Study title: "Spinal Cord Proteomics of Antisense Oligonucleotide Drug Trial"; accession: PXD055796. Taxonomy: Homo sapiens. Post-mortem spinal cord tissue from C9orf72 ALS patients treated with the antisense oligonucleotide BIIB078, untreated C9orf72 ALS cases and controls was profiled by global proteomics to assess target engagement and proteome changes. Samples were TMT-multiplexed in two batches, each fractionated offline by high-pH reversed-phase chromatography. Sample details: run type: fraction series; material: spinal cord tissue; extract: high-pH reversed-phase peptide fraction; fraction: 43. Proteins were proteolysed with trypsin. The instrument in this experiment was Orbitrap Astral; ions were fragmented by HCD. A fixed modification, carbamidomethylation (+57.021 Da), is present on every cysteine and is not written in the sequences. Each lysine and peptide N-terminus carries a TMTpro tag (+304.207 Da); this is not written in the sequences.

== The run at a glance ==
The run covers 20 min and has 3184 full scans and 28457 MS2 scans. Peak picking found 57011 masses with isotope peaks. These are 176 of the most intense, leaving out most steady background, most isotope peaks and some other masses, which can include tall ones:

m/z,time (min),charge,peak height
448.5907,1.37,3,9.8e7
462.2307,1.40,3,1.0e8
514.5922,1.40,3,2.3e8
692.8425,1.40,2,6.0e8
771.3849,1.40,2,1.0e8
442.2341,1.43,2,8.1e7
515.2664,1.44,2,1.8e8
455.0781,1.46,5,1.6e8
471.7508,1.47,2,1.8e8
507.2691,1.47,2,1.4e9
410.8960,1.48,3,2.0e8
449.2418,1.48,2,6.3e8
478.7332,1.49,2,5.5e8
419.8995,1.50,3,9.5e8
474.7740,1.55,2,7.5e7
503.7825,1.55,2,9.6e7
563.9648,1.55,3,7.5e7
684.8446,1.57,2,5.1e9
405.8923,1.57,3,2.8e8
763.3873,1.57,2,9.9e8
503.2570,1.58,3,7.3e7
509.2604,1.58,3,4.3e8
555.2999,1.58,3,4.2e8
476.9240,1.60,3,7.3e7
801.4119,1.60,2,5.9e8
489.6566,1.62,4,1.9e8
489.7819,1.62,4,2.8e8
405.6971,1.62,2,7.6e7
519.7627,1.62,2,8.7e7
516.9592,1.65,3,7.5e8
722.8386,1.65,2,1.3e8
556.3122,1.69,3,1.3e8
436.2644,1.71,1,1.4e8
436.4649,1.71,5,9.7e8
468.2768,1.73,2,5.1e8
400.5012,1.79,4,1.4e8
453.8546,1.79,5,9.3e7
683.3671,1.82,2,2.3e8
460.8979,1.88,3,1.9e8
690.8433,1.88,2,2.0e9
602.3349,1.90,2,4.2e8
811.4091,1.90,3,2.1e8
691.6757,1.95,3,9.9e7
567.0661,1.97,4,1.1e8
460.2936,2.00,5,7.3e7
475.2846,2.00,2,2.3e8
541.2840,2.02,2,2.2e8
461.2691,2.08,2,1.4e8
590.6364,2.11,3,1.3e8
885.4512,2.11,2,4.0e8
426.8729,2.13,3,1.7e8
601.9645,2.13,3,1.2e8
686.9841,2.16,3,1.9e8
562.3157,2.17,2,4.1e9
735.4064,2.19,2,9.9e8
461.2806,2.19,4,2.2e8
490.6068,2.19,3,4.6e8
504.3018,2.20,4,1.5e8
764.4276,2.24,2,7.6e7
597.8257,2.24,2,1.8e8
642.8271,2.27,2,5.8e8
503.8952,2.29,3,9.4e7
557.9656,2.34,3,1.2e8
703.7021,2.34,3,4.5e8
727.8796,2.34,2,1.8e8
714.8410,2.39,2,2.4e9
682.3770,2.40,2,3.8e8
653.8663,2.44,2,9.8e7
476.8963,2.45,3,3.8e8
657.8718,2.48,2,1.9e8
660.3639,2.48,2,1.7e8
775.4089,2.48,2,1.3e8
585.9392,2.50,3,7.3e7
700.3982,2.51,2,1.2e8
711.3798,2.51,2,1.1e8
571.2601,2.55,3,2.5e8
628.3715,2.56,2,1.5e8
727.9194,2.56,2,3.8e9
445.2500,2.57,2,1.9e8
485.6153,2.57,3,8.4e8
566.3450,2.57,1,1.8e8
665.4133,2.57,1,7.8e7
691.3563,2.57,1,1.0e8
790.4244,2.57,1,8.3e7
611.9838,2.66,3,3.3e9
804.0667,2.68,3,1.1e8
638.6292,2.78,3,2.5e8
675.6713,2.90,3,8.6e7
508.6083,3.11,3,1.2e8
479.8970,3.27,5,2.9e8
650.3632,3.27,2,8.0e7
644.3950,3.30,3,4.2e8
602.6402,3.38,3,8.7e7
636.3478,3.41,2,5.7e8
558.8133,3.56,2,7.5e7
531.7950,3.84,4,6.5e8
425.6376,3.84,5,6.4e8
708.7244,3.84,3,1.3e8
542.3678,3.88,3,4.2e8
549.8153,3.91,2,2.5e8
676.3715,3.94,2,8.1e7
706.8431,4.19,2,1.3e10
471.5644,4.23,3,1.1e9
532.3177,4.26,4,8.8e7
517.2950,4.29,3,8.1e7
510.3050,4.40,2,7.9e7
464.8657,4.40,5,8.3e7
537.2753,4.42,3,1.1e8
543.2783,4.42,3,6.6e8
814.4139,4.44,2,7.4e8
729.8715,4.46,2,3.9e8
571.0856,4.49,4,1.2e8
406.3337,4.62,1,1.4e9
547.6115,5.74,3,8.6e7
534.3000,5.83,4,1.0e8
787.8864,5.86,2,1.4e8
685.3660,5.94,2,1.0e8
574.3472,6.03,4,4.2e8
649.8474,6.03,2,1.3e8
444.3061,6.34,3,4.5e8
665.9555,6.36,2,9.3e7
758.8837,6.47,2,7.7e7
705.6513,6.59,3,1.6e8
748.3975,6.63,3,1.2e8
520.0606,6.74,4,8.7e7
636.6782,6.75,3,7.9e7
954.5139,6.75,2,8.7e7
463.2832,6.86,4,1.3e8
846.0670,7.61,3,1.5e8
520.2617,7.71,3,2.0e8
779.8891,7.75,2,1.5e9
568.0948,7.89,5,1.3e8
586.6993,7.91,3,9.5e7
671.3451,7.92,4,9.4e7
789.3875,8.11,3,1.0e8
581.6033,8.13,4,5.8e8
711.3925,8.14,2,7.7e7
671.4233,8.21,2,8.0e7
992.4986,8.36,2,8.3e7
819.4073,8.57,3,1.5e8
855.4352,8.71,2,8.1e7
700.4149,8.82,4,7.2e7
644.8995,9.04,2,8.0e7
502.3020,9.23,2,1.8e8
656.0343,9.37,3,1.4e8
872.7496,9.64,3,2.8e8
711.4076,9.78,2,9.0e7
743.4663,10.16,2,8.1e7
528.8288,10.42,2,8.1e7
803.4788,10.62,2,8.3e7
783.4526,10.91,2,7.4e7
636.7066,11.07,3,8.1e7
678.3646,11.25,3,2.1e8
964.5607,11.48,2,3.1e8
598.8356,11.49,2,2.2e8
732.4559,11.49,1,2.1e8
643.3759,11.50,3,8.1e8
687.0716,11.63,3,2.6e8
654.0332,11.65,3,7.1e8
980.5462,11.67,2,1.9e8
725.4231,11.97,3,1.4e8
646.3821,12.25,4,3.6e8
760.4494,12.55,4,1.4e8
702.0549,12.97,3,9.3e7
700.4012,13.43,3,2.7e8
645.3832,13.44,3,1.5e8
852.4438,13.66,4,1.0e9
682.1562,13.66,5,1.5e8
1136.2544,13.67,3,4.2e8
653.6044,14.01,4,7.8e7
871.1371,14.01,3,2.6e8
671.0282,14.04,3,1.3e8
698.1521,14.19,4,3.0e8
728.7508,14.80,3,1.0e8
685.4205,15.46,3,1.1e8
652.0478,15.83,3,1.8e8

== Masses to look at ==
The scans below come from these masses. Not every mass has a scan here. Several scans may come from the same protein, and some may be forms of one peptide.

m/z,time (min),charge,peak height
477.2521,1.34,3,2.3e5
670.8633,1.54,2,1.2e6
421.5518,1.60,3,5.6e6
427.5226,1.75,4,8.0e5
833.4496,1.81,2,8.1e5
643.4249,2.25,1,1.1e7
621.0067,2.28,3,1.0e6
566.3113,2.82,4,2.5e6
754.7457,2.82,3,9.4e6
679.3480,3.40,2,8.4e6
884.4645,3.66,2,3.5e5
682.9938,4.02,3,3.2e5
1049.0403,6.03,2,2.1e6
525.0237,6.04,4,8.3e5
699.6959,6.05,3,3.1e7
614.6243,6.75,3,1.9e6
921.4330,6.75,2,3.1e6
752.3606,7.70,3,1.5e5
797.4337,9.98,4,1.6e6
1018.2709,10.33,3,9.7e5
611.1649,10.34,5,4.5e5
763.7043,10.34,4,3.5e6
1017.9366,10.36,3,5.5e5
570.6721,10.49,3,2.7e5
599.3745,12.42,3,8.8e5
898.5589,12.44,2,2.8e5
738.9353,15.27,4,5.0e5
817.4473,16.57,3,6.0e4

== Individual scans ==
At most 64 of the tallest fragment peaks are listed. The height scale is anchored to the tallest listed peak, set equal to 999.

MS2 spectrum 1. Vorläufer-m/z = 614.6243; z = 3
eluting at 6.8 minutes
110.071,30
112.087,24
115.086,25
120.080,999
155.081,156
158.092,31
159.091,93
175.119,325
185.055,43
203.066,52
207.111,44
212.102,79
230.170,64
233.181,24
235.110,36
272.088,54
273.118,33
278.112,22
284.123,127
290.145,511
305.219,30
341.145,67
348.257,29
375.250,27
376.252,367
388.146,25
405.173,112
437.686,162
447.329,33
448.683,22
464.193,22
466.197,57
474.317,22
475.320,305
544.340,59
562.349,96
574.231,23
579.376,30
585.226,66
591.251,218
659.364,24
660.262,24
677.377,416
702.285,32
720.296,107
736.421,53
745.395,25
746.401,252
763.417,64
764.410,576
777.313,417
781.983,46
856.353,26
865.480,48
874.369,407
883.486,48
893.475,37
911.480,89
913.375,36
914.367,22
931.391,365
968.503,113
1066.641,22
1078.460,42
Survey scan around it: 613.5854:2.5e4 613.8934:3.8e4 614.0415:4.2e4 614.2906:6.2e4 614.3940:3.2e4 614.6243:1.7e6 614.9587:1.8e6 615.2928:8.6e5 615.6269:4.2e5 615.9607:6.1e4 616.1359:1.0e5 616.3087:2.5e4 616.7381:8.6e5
Assignments: y1 +R 175.119; y2 +D 290.145; y3 +D 405.173; y4 +W 591.251; y5 +E 720.296; y6 +G 777.313; y7 +P 874.369; y7²⁺ 437.686; y8 +G 931.391; y8²⁺ 466.197; y9 +F 1078.460; b1 +A 376.252; b2 +V 475.320; b3 +S 562.349; b4 +D 677.377; b5 +S 764.410; b6 +F 911.480; b7 +G 968.503; y1-NH3 158.092; y2-NH3 273.118; y3-NH3 388.146; y4-NH3 574.231; y5-H2O 702.285; y7-H2O 856.353; y8-H2O 913.375; y8-NH3 914.367; b3-H2O 544.340; b4-H2O 659.364; b5-H2O 746.401; b6-H2O 893.475; a1 348.257; a2 447.329; a6 883.486; internal GP 155.081; internal SD-H2O 185.055; internal SD 203.066; internal SF-CO 207.111; internal GPG 212.102; internal SF 235.110; internal PGE 284.123; internal GPGE 341.145; internal PGEWD 585.226; immonium R-NH3 112.087; immonium F 120.080; immonium W 159.091
Candidate sequences:
1) AVSDSFGPGEWDDR	99%

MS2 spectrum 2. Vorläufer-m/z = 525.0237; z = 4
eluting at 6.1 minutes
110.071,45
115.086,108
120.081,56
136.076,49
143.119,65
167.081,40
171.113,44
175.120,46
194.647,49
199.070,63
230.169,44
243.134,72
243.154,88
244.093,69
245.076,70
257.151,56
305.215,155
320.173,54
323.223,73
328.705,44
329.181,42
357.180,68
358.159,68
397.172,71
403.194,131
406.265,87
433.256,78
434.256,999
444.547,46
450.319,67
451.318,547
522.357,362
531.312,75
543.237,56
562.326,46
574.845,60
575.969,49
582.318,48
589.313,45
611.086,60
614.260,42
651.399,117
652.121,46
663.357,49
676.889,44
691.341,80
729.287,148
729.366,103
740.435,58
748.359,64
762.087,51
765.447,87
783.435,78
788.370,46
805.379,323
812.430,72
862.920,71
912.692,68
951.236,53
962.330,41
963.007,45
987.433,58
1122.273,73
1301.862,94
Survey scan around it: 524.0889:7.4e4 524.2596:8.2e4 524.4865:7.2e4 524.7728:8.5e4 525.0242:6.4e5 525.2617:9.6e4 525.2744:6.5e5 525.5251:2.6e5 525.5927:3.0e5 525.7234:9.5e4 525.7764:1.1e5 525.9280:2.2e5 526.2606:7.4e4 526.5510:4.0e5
Assignments: y1 +K 451.318; y2 +A 522.357; y3 +E 651.399; y4 +N 765.447; b1 +E 434.256; b2 +P 531.312; b3 +C 691.341; b4 +G 748.359; b5 +G 805.379; a1 406.265; internal GL-CO 143.119; internal GL 171.113; internal LE 243.134; internal NE 244.093; internal ED 245.076; internal LED 358.159; internal PCGGLE 614.260; whole tag 305.215
Candidate sequences:
1) EPCGGLEDAVNEAK	99%

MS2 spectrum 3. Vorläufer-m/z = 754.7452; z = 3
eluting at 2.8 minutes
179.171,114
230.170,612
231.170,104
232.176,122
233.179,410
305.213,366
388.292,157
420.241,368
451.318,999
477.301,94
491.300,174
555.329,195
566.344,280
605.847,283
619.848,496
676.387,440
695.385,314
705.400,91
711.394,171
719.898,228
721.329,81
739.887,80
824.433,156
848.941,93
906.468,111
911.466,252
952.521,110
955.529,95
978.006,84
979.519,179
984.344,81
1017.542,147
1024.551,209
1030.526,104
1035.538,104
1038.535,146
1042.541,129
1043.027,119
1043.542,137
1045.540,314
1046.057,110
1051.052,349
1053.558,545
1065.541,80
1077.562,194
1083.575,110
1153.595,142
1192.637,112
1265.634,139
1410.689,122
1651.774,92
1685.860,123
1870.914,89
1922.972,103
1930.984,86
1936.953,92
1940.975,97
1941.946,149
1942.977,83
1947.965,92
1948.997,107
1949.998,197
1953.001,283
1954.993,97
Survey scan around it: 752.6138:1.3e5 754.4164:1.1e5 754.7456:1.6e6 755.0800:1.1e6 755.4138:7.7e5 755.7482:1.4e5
Assignments: y1 +K 451.318; y2 +D 566.344; y3 +E 695.385; y4 +E 824.433; y5 +S 911.466; y6 +L 1024.551; y7 +E 1153.595; y9 +EQ 1410.689; b1 +D 420.241; b3²⁺ +KE 491.300; b4²⁺ +Q 555.329; b5²⁺ +E 619.848; b6²⁺ +L 676.387; b7²⁺ +S 719.898; b9²⁺ +EE 848.941; b10²⁺ +D 906.468; b7-NH3²⁺ 711.394; whole tag 305.213
Candidate sequences:
1) DKEQELSEEDK	99%

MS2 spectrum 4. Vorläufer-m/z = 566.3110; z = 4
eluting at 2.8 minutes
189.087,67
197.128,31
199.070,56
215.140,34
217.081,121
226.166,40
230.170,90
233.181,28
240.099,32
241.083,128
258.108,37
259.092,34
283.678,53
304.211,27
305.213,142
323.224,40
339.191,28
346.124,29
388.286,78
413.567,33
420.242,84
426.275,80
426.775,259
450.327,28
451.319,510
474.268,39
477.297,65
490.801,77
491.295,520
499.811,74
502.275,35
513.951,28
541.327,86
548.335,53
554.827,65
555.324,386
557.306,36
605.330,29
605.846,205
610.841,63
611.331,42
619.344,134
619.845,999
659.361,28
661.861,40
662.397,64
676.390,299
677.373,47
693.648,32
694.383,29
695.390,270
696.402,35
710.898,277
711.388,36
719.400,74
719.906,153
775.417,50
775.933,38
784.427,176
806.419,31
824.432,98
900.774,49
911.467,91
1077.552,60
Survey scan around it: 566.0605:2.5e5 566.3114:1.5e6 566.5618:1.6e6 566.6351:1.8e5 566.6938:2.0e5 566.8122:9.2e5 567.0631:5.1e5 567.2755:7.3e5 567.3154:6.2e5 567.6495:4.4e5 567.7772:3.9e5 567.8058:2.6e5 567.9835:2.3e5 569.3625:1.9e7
The same neutral mass as scan 3, in a different charge state and at about the same time. The peaks in common include scan 3's b4²⁺, b5²⁺, b6²⁺, b7²⁺, y1, y3, y4 and y5.
Assignments: y1 +K 451.319; y1²⁺ 226.166; y2²⁺ +D 283.678; y3 +E 695.390; y4 +E 824.432; y5 +S 911.467; b1 +D 420.242; b2²⁺ +K 426.775; b3²⁺ +E 491.295; b4²⁺ +Q 555.324; b5²⁺ +E 619.845; b6²⁺ +L 676.390; b7²⁺ +S 719.906; b8²⁺ +E 784.427; y2-H2O 548.335; y3-H2O 677.373; y3-H2O²⁺ 339.191; y4-H2O 806.419; b5-H2O²⁺ 610.841; b5-NH3²⁺ 611.331; b7-H2O²⁺ 710.898; b7-NH3²⁺ 711.388; b8-H2O²⁺ 775.417; internal SE-CO 189.087; internal SE-H2O 199.070; internal SE 217.081; internal EQ-H2O 240.099; internal EE-H2O 241.083; internal EQ 258.108; internal EE 259.092; internal SEE 346.124; whole tag 305.213
Candidate sequences:
1) DKEQELSEEDK	99%

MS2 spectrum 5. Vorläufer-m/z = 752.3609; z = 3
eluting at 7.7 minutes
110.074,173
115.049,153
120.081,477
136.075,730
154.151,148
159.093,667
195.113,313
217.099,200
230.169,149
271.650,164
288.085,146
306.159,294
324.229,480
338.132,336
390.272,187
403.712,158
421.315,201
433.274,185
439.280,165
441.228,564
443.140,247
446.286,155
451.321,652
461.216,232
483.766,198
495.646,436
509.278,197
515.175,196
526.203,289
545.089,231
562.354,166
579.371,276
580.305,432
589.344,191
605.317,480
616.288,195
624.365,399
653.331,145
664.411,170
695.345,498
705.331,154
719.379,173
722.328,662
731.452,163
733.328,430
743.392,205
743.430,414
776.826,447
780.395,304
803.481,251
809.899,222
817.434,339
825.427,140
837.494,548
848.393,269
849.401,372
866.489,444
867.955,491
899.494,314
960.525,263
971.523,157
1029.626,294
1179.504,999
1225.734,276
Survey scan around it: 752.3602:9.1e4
Assignments: y1 +K 451.321; y3 +YE 743.430; b1 +Q 433.274; b3 +GD 605.317; b5 +DE 849.401; b8 +QSD 1179.504; y2-H2O 562.354; y8-NH3²⁺ 695.345; internal GDD 288.085; immonium F 120.081; immonium Y 136.075; immonium W 159.093
Candidate sequences:
1) QGDDEQSDWFYEK	65%
2) something unlisted	35%

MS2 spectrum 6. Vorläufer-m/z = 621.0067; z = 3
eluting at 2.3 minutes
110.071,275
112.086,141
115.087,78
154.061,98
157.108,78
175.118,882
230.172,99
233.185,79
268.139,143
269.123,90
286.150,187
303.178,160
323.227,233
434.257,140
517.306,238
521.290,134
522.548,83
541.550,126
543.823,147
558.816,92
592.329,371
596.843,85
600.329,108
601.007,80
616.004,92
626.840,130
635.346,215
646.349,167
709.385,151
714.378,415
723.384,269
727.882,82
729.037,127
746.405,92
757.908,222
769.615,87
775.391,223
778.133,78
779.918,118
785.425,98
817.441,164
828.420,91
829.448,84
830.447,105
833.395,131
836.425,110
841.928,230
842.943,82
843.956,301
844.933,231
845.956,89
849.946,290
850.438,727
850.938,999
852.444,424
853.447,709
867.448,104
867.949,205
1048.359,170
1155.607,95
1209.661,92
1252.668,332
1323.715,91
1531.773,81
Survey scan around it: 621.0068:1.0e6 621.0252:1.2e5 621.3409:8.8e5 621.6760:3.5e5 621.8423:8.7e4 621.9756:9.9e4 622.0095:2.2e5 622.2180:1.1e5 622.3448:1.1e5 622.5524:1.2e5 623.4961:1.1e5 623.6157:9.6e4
Assignments: y1 +R 175.118; y2 +Q 303.178; y4 +TL 517.306; y5 +E 646.349; y6 +E 775.391; y11²⁺ 635.346; y13²⁺ +SA 714.378; b1 +E 434.257; b2 +S 521.290; b3 +A 592.329; b5 +PG 746.405; b6 +A 817.441; b8²⁺ +LR 543.823; b11²⁺ +EET 723.384; b12²⁺ +L 779.918; b13²⁺ +Q 843.956; y1-H2O 157.108; y2-NH3 286.150; y10-NH3 1155.607; y11-NH3 1252.668; y11-NH3²⁺ 626.840; y12-NH3 1323.715; immonium R-NH3 112.086
Candidate sequences:
1) ESAPGALREETLQR	99%

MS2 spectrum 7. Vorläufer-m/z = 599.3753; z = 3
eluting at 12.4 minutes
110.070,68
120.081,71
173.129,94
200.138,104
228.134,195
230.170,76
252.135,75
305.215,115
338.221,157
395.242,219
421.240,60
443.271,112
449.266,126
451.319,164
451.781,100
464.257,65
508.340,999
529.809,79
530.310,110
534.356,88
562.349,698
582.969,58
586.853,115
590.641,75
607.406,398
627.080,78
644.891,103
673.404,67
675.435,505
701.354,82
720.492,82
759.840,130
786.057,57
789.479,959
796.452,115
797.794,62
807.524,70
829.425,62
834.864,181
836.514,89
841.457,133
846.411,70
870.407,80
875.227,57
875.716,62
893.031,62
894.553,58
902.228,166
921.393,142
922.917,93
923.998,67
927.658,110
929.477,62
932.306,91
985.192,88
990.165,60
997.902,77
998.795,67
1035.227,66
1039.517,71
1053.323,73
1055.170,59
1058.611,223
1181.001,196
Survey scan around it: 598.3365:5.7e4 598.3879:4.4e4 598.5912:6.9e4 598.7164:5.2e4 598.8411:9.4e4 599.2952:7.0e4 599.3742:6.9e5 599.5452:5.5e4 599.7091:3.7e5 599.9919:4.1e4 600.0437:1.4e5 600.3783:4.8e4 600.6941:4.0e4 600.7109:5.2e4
Assignments: y1 +K 451.319; y2 +G 508.340; y3 +V 607.406; y4 +I 720.492; y5 +S 807.524; y6 +S 894.553; b2 +GS 449.266; b3 +I 562.349; b4 +I 675.435; b5 +N 789.479; b8-H2O 1058.611; a3 534.356; internal IN-CO 200.138; internal IN 228.134; whole tag 305.215
Candidate sequences:
1) GSIINISSIVGK	99%

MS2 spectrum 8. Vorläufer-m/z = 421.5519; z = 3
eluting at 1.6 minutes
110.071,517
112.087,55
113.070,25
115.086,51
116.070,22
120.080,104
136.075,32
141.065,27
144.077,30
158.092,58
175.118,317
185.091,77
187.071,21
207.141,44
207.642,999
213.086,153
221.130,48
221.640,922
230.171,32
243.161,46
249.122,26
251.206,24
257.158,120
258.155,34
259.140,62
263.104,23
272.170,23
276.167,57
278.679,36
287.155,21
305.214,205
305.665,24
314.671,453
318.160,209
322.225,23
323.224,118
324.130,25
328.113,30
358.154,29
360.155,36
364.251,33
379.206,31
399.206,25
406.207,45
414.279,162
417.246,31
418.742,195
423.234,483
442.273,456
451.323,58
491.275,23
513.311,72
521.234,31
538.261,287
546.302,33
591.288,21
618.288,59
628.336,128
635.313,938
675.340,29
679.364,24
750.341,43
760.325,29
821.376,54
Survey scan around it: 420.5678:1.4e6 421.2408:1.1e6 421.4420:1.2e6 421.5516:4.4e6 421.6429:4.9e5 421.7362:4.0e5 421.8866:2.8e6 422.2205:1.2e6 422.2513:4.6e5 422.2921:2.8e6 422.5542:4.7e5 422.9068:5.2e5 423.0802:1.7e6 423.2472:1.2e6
Assignments: y1 +R 175.118; y2 +T 276.167; y3 +F 423.234; y4 +D 538.261; y5 +P 635.313; y5²⁺ 318.160; y6 +D 750.341; y7 +A 821.376; b1 +H 442.273; b1²⁺ 221.640; b2 +A 513.311; b2²⁺ 257.158; b3 +D 628.336; b3²⁺ 314.671; y1-NH3 158.092; y2-H2O 258.155; y2-NH3 259.140; y3-NH3 406.207; y4-NH3 521.234; y5-NH3 618.288; b3-H2O²⁺ 305.665; a1 414.279; internal DP-CO 185.091; internal AD 187.071; internal DP 213.086; internal FT-CO 221.130; internal FT 249.122; internal DF 263.104; internal DPD 328.113; internal PDF 360.155; immonium H 110.071; immonium R-NH3 112.087; immonium F 120.080; whole tag 305.214
Candidate sequences:
1) HADPDFTR	99%

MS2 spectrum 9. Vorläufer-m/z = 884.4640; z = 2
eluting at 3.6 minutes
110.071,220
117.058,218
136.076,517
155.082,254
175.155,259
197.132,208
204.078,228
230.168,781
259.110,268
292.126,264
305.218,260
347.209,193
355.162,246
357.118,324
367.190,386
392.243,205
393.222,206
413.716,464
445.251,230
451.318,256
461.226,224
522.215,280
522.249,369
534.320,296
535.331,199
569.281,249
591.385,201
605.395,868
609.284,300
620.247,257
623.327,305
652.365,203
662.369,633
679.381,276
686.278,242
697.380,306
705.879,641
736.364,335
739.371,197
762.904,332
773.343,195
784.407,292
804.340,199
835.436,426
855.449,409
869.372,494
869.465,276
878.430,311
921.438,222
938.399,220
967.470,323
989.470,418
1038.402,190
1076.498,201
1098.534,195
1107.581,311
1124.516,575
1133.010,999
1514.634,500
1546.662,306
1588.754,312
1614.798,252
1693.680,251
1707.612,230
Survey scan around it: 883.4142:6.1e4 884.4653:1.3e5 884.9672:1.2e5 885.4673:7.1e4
Assignments: y1 +K 451.318; y3 +PG 605.395; b3 +LED 662.369; b6 +PDD 989.470; b7 +S 1076.498
Candidate sequences:
1) LEDPDDSSPGK	90%

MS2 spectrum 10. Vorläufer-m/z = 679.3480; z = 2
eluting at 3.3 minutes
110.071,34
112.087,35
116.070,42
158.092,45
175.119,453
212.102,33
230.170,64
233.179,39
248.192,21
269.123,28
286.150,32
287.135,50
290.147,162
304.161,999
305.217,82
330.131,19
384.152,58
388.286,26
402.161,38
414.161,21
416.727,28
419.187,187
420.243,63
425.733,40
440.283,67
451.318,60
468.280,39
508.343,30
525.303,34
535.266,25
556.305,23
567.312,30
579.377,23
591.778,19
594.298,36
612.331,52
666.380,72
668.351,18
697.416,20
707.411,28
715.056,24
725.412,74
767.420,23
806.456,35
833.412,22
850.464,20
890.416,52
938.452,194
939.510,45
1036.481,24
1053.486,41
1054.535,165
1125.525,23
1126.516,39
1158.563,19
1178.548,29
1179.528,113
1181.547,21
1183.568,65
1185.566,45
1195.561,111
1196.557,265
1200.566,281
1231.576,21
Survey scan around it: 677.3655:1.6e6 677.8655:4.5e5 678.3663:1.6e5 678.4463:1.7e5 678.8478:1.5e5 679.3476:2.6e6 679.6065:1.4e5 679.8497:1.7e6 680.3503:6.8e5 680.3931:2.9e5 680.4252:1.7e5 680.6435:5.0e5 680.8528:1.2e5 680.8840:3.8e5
Assignments: y1 +R 175.119; y2 +E 304.161; y3 +D 419.187; y8 890.416; b1 +Y 468.280; b2 +G 525.303; b3 +S 612.331; b4 +I 725.412; b6 +VD 939.510; b7 +D 1054.535; b8 +E 1183.568; y1-NH3 158.092; y2-H2O 286.150; y2-NH3 287.135; y3-NH3 402.161; b4-H2O 707.411; a1 440.283; a4 697.416; internal VDD 330.131; immonium R-NH3 112.087
Candidate sequences:
1) YGSIVDDER	90%

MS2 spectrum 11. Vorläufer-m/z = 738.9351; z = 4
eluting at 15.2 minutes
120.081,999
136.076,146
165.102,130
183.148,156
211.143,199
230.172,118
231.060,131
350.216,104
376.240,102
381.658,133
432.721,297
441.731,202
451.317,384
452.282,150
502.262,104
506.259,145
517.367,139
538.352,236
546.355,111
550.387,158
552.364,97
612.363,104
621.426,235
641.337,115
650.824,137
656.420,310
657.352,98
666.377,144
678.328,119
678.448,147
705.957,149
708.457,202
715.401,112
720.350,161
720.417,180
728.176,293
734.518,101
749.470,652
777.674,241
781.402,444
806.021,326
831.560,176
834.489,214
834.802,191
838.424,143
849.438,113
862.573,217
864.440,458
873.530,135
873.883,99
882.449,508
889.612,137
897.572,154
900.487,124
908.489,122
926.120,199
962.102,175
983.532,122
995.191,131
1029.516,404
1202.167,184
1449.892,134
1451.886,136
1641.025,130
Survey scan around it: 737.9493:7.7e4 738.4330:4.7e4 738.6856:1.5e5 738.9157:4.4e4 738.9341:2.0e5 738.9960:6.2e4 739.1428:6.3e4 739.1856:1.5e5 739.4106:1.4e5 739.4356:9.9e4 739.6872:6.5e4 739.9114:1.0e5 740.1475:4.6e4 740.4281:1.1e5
Assignments: y1 +K 451.317; y2 +V 550.387; y3 +A 621.426; y4 +I 734.518; y5 +P 831.560; y9²⁺ 656.420; y10²⁺ +V 705.957; y11²⁺ +S 749.470; y12²⁺ +L 806.021; y15²⁺ +QAI 962.102; b1 +F 452.282; b3 +VD 666.377; b4 +D 781.402; b5 +T 882.449; b6 +F 1029.516; b5-H2O 864.440; internal PI-CO 183.148; internal PI 211.143; internal DD 231.060; immonium F 120.081
Candidate sequences:
1) FVDDTFQAILSVNRPIPIAVK at M+1	99%

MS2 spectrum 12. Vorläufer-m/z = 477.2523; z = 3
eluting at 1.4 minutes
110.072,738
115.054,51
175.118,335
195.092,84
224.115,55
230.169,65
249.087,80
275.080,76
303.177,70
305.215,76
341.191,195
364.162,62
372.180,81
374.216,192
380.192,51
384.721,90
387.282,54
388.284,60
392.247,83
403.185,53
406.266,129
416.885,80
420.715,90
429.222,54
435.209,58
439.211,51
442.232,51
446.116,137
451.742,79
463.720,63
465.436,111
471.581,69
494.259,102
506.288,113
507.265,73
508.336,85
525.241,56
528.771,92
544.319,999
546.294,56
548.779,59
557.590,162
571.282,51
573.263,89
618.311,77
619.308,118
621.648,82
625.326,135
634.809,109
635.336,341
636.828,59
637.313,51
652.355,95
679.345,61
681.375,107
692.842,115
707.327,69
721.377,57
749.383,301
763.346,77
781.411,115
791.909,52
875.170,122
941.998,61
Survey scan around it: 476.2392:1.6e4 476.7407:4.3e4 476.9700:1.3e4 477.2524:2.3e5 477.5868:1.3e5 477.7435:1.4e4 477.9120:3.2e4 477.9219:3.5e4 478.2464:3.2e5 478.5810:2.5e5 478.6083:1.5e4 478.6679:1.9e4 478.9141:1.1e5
Assignments: y1 +R 175.118; y2 +Q 303.177; y3 +A 374.216; y5 +GI 544.319; y6 +H 681.375; y6²⁺ 341.191; b1 +S 392.247; b2 +N 506.288; b3 +E 635.336; b4 +N 749.383; b7²⁺ +HGI 528.771; b3-NH3 618.311; b5-NH3²⁺ 435.209; b6-NH3²⁺ 463.720; b9-H2O²⁺ 619.308; a4 721.377; p-NH3³⁺ 471.581; immonium H 110.072; whole tag 305.215
Candidate sequences:
1) SNENHGIAQR	99%

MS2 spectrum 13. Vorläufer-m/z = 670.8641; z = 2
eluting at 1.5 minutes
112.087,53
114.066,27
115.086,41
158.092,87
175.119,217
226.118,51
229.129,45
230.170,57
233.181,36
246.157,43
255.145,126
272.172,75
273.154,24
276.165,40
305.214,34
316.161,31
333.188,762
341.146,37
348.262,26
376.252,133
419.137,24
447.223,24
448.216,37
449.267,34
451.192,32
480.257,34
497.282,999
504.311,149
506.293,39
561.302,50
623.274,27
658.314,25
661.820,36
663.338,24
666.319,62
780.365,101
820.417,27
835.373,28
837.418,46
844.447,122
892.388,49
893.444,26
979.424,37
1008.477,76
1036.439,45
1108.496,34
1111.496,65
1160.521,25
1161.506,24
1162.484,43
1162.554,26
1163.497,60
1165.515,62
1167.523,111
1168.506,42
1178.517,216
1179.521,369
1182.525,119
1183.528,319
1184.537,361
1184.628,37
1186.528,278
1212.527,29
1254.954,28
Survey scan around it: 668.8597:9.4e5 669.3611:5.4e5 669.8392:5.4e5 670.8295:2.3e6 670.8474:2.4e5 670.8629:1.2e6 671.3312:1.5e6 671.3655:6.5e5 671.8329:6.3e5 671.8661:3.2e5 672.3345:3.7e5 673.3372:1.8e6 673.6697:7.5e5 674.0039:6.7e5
Assignments: y1 +R 175.119; y2 +P 272.172; y4 +PQ 497.282; y7 +PQD 837.418; b1 +A 376.252; b2 +Q 504.311; b5 +PQD 844.447; y1-NH3 158.092; y2-NH3 255.145; y4-NH3 480.257; internal PQD 341.146; immonium R-NH3 112.087; whole tag 305.214
Candidate sequences:
1) AQPQDPQPR	98%

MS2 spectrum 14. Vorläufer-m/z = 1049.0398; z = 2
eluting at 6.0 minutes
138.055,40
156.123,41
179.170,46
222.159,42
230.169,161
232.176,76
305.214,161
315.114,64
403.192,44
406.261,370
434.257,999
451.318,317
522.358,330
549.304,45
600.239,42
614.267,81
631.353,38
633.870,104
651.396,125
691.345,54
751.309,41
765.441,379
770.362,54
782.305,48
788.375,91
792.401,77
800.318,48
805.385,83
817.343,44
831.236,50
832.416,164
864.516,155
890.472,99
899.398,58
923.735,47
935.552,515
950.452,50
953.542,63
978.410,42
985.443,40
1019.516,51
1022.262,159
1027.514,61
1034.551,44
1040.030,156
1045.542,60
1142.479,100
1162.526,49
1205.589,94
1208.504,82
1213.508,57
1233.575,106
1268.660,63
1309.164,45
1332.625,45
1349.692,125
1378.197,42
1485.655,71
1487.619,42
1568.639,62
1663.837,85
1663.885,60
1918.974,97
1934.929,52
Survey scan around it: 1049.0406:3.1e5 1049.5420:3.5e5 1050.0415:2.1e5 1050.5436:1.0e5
Same neutral mass as scan 2, in a different charge state and at about the same time. Shared peaks include that scan's b1, b3, b5, y1, y2, y3 and y4.
Assignments: y1 +K 451.318; y2 +A 522.358; y3 +E 651.396; y4 +N 765.441; y5 +V 864.516; y6 +A 935.552; y13 1663.837; y13²⁺ 832.416; b1 +E 434.257; b3 +PC 691.345; b5 +GG 805.385; b8 +LED 1162.526; b9 +A 1233.575; b10 +V 1332.625; a1 406.261; p-H2O²⁺ 1040.030; internal PCG 315.114; whole tag 305.214
Candidate sequences:
1) EPCGGLEDAVNEAK	99%

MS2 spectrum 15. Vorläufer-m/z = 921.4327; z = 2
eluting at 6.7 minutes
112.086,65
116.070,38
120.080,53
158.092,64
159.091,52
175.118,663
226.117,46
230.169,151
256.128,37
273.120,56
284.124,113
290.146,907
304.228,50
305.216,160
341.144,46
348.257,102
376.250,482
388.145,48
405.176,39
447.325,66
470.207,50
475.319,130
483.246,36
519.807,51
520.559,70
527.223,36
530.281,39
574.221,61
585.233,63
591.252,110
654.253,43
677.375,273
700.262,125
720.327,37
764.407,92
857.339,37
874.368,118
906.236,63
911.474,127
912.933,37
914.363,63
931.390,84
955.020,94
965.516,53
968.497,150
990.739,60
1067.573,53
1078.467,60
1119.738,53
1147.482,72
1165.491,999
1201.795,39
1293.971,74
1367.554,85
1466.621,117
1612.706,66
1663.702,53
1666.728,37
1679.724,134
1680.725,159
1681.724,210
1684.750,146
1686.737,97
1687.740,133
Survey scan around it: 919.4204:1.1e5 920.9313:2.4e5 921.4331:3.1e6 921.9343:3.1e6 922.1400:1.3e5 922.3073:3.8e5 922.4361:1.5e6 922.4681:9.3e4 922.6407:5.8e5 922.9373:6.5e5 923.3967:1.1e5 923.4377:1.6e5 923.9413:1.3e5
The same neutral mass as scan 1, in a different charge state and at about the same time. Recurring here: scan 1's b7, y1, y2, y3, y4, y7, y8 and y9.
Assignments: y1 +R 175.118; y2 +D 290.146; y3 +D 405.176; y4 +W 591.252; y7 +PGE 874.368; y8 +G 931.390; y9 +F 1078.467; y10 +S 1165.491; y12 +SD 1367.554; y13 +V 1466.621; b1 +A 376.250; b2 +V 475.319; b4 +SD 677.375; b5 +S 764.407; b6 +F 911.474; b7 +G 968.497; y1-NH3 158.092; y2-NH3 273.120; y3-NH3 388.145; y4-NH3 574.221; y7-NH3 857.339; y8-NH3 914.363; y10-H2O 1147.482; a1 348.257; a2 447.325; p-NH3²⁺ 912.933; internal PGE 284.124; internal GPGE 341.144; internal PGEWD 585.233; internal PGEWDD 700.262; immonium R-NH3 112.086; immonium F 120.080; immonium W 159.091; whole tag 305.216
Candidate sequences:
1) AVSDSFGPGEWDDR	99%

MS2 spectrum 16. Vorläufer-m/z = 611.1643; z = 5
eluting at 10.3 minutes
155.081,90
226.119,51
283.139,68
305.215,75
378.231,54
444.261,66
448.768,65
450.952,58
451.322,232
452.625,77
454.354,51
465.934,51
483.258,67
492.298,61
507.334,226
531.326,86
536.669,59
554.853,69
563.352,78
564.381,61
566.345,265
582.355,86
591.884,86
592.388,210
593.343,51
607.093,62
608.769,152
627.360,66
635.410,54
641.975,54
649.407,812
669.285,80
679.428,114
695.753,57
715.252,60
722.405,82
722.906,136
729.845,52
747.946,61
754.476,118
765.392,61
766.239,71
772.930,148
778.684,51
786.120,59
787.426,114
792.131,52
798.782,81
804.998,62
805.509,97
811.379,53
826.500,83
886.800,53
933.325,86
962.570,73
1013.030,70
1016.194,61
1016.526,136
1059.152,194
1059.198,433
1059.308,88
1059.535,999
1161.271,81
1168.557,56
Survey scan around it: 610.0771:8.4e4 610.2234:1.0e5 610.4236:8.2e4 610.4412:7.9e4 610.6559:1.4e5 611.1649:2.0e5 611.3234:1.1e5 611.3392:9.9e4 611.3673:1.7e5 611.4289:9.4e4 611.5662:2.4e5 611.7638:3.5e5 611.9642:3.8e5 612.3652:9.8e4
Assignments: y1 +K 451.322; y2 +D 566.345; y3 +I 679.428; y11²⁺ 722.405; y12²⁺ +T 772.930; b3²⁺ +KYI 507.334; b5²⁺ +LG 592.388; b6²⁺ +N 649.407; b8²⁺ +PL 754.476; b9²⁺ +T 804.998; y5-NH3²⁺ 444.261; internal QGP 283.139; internal PGVTQ 483.258; whole tag 305.215; y11²⁺ M+1 722.906
Candidate sequences:
1) KYILGNPLTPGVTQGPQIDK	90%

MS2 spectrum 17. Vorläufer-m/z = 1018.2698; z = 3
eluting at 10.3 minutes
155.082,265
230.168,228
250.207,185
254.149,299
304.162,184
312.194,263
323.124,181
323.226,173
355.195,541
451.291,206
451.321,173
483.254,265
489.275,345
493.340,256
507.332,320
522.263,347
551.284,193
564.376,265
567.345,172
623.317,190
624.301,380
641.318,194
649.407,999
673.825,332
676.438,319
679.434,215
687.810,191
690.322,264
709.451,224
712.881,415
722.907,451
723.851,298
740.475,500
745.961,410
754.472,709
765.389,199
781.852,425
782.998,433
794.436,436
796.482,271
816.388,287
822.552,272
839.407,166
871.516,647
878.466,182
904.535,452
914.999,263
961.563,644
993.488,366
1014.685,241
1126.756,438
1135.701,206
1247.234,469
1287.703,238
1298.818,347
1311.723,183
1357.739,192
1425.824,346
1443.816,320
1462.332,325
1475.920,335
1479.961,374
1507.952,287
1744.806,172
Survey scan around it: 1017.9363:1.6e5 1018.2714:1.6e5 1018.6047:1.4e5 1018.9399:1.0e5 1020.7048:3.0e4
Assignments: y1 +K 451.321; y3 +ID 679.434; y5 +PQ 904.535; y6 +G 961.563; y11 1443.816; b3²⁺ +KYI 507.332; b4 +L 1126.756; b6²⁺ +GN 649.407; b8 +PL 1507.952; b8²⁺ 754.472; y11-H2O 1425.824; b8-NH3²⁺ 745.961; b9-NH3²⁺ 796.482; a8 1479.961; internal PGV 254.149; internal PLT 312.194; internal TPGV 355.195; internal PGVTQ 483.254
Candidate sequences:
1) KYILGNPLTPGVTQGPQIDK at M+1	90%

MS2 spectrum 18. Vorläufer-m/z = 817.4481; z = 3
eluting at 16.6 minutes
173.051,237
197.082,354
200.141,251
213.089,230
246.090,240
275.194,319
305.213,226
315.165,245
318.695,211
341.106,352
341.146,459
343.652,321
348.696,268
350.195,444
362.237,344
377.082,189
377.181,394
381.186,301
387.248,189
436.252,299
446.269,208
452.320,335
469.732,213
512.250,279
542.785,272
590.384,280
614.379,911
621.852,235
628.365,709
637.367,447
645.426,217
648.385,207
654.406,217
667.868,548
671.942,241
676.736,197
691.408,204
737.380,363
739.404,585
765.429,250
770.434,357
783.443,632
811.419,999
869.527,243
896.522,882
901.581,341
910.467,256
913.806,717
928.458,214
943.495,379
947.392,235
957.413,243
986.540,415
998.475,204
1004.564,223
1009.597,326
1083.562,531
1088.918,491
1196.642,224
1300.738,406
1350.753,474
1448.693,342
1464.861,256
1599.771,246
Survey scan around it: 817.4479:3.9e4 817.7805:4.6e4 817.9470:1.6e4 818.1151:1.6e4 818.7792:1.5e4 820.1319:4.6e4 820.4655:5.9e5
Assignments: y2 +YK 614.379; y6 1083.562; y7 +L 1196.642; b1 +M 436.252; b4 +VTF 783.443; b5 +L 896.522; b6 +L 1009.597; b4-H2O 765.429; b9-NH3 1350.753; internal PDQ 341.146; whole tag 305.213
Candidate sequences:
1) MVTFLLNMLPDQEYK	99%

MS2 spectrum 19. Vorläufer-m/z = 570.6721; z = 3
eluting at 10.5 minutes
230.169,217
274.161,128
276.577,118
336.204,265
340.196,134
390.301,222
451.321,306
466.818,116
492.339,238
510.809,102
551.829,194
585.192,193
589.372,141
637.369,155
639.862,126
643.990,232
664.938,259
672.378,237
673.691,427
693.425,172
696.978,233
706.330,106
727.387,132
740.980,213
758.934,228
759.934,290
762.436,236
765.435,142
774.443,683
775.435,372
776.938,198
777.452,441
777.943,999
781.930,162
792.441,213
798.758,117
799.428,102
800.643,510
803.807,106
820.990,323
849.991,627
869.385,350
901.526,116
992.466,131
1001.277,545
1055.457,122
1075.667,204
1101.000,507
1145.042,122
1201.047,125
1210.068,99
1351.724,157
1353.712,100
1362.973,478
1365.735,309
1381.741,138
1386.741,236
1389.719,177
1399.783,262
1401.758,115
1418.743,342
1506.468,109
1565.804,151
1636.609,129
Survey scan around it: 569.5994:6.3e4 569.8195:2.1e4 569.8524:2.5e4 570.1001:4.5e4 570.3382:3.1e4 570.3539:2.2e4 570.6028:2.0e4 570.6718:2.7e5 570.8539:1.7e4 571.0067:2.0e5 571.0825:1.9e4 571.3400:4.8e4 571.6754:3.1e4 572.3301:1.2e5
Assignments: no assignments
Candidate sequences: unknown

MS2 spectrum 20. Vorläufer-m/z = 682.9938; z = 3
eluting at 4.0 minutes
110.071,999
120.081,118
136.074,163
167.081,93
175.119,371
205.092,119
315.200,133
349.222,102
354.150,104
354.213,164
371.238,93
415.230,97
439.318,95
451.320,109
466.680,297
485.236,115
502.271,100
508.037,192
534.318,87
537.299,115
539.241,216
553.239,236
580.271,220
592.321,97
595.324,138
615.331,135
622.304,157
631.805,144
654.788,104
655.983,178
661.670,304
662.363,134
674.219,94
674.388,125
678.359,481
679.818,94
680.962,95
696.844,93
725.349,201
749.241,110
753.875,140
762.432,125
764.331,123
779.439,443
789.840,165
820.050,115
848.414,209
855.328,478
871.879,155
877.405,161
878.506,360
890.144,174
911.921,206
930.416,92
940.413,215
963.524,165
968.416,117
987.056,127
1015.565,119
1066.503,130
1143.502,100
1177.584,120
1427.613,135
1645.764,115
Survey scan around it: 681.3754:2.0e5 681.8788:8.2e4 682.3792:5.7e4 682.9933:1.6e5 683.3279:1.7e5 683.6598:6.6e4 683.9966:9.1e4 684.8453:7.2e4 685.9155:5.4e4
Assignments: y1 +R 175.119; y3 +PV 371.238; y5 +PM(+15.99) 615.331; b2 +DC 580.271; b4 +DC 855.328; b5 +L 968.416; b6²⁺ +H 553.239; y3-NH3 354.213; y7-CH4SO 779.439; y8-CH4SO 878.506; y9-CH4SO 1015.565; y12-H2O²⁺ 725.349; a5 940.413; immonium H 110.071
Candidate sequences:
1) DCDCLHVVEPM(+15.99)PVR	98%

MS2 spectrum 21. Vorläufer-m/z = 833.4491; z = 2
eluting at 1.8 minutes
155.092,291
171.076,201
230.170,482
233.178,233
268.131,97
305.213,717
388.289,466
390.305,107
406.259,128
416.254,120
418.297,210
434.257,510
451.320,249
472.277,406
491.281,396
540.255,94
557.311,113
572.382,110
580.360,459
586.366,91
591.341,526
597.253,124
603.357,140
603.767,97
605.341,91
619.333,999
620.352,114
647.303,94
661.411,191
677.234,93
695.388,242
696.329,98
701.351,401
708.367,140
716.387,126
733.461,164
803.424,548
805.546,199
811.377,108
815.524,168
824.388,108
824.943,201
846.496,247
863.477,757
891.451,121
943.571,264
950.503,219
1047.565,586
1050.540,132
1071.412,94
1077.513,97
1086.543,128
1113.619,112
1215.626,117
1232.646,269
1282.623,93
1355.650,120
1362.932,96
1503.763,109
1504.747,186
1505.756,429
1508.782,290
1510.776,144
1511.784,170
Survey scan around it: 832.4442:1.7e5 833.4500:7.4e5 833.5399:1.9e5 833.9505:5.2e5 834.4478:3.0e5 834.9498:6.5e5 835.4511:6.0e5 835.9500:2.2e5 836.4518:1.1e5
Assignments: y1 +K 451.320; y2 +E 580.360; y3 +D 695.388; y5 +PA 863.477; y6 +S 950.503; y7 +P 1047.565; y9 +GQ 1232.646; b1 +E 434.257; b2 +G 491.281; b3 +Q 619.333; b4 +P 716.387; b5 +S 803.424; b8 +PAD 1086.543; y9-NH3 1215.626; a1 406.259; a3 591.341; p-NH3²⁺ 824.943; internal PSPADE 597.253; whole tag 305.213
Candidate sequences:
1) EGQPSPADEK	99%

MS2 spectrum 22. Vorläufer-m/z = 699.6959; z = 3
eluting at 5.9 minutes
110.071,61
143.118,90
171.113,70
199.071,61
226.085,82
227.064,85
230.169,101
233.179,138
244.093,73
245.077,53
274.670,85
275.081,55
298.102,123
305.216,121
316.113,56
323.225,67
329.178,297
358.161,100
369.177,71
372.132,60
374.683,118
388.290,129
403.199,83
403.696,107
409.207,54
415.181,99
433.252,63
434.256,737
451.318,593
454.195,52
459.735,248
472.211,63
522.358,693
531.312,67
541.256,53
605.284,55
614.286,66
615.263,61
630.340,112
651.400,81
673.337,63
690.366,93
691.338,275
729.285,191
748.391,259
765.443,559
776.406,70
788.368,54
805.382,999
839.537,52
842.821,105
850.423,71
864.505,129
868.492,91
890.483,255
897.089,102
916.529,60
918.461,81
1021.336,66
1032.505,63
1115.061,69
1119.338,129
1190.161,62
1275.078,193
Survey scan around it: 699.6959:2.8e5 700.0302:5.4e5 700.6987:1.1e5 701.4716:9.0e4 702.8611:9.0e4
The same neutral mass as scan 2, in a different charge state and at about the same time. The peaks in common include that scan's b1, b2, b3, b5, y1, y2, y3 and y4.
Assignments: y1 +K 451.318; y2 +A 522.358; y3 +E 651.400; y4 +N 765.443; y5 +V 864.505; b1 +E 434.256; b2 +P 531.312; b3 +C 691.338; b5 +GG 805.382; b6 +L 918.461; b3-H2O 673.337; internal GL-CO 143.118; internal GL 171.113; internal ED-H2O 227.064; internal NE 244.093; internal ED 245.077; internal CGG 275.081; internal EDA-H2O 298.102; internal EDA 316.113; internal LED 358.161; internal PCGG 372.132; internal GLED 415.181; whole tag 305.216
Candidate sequences:
1) EPCGGLEDAVNEAK	99%

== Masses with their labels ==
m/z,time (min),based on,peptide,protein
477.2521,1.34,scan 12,SNENHGIAQR,ITIH2
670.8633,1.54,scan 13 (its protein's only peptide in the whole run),AQPQDPQPR,PLXNB3 (rests on one peptide)
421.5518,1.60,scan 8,HADPDFTR,ITIH2
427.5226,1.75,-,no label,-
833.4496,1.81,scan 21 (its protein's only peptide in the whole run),EGQPSPADEK,VPS4B (rests on one peptide)
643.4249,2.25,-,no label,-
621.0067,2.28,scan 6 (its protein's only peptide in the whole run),ESAPGALREETLQR,GGT7 (rests on one peptide)
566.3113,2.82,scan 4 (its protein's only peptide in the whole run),DKEQELSEEDK,PSMD2 (rests on one peptide)
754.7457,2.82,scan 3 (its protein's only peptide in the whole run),DKEQELSEEDK,PSMD2 (rests on one peptide)
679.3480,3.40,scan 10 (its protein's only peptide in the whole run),YGSIVDDER,IQGAP2 (rests on one peptide)
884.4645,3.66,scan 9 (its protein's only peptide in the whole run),LEDPDDSSPGK,RFTN2 (rests on one peptide)
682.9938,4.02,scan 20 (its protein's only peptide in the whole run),DCDCLHVVEPM(+15.99)PVR,TMEM9B (rests on one peptide)
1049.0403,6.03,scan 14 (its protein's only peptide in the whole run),EPCGGLEDAVNEAK,COL6A1 (rests on one peptide)
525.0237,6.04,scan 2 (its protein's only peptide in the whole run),EPCGGLEDAVNEAK,COL6A1 (rests on one peptide)
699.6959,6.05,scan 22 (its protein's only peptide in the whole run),EPCGGLEDAVNEAK,COL6A1 (rests on one peptide)
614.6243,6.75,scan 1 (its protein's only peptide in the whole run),AVSDSFGPGEWDDR,TMBIM1 (rests on one peptide)
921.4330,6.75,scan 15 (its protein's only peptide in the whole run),AVSDSFGPGEWDDR,TMBIM1 (rests on one peptide)
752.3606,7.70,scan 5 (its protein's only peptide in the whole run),QGDDEQSDWFYEK (uncertain),"GPATCH2, if the peptide is right (rests on one peptide)"
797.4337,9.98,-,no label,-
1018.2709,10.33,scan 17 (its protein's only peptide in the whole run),KYILGNPLTPGVTQGPQIDK at M+1,ALDH1A1 (rests on one peptide)
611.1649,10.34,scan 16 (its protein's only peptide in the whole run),KYILGNPLTPGVTQGPQIDK,ALDH1A1 (rests on one peptide)
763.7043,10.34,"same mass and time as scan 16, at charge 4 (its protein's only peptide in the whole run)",KYILGNPLTPGVTQGPQIDK,ALDH1A1 (rests on one peptide)
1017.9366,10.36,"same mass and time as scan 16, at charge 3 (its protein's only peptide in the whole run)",KYILGNPLTPGVTQGPQIDK,ALDH1A1 (rests on one peptide)
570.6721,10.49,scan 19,no label,-
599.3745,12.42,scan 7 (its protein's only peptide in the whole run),GSIINISSIVGK,HSD17B8 (rests on one peptide)
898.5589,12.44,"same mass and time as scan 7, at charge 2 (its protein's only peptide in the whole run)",GSIINISSIVGK,HSD17B8 (rests on one peptide)
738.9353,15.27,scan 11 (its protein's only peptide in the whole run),FVDDTFQAILSVNRPIPIAVK at M+1,PLXNB3 (rests on one peptide)
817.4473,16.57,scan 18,MVTFLLNMLPDQEYK,UBR3

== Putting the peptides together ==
- Scans 8 and 12: 2 peptides of Inter-alpha-trypsin inhibitor heavy chain H2 (ITIH2, P19823). These scans cover residues 466-475 and 574-581 of its 946 residues.
- Scans 11 and 13: 2 peptides of Plexin-B3 (PLXNB3, Q9ULL4). These scans cover residues 1063-1071 and 1706-1726 of its 1909 residues.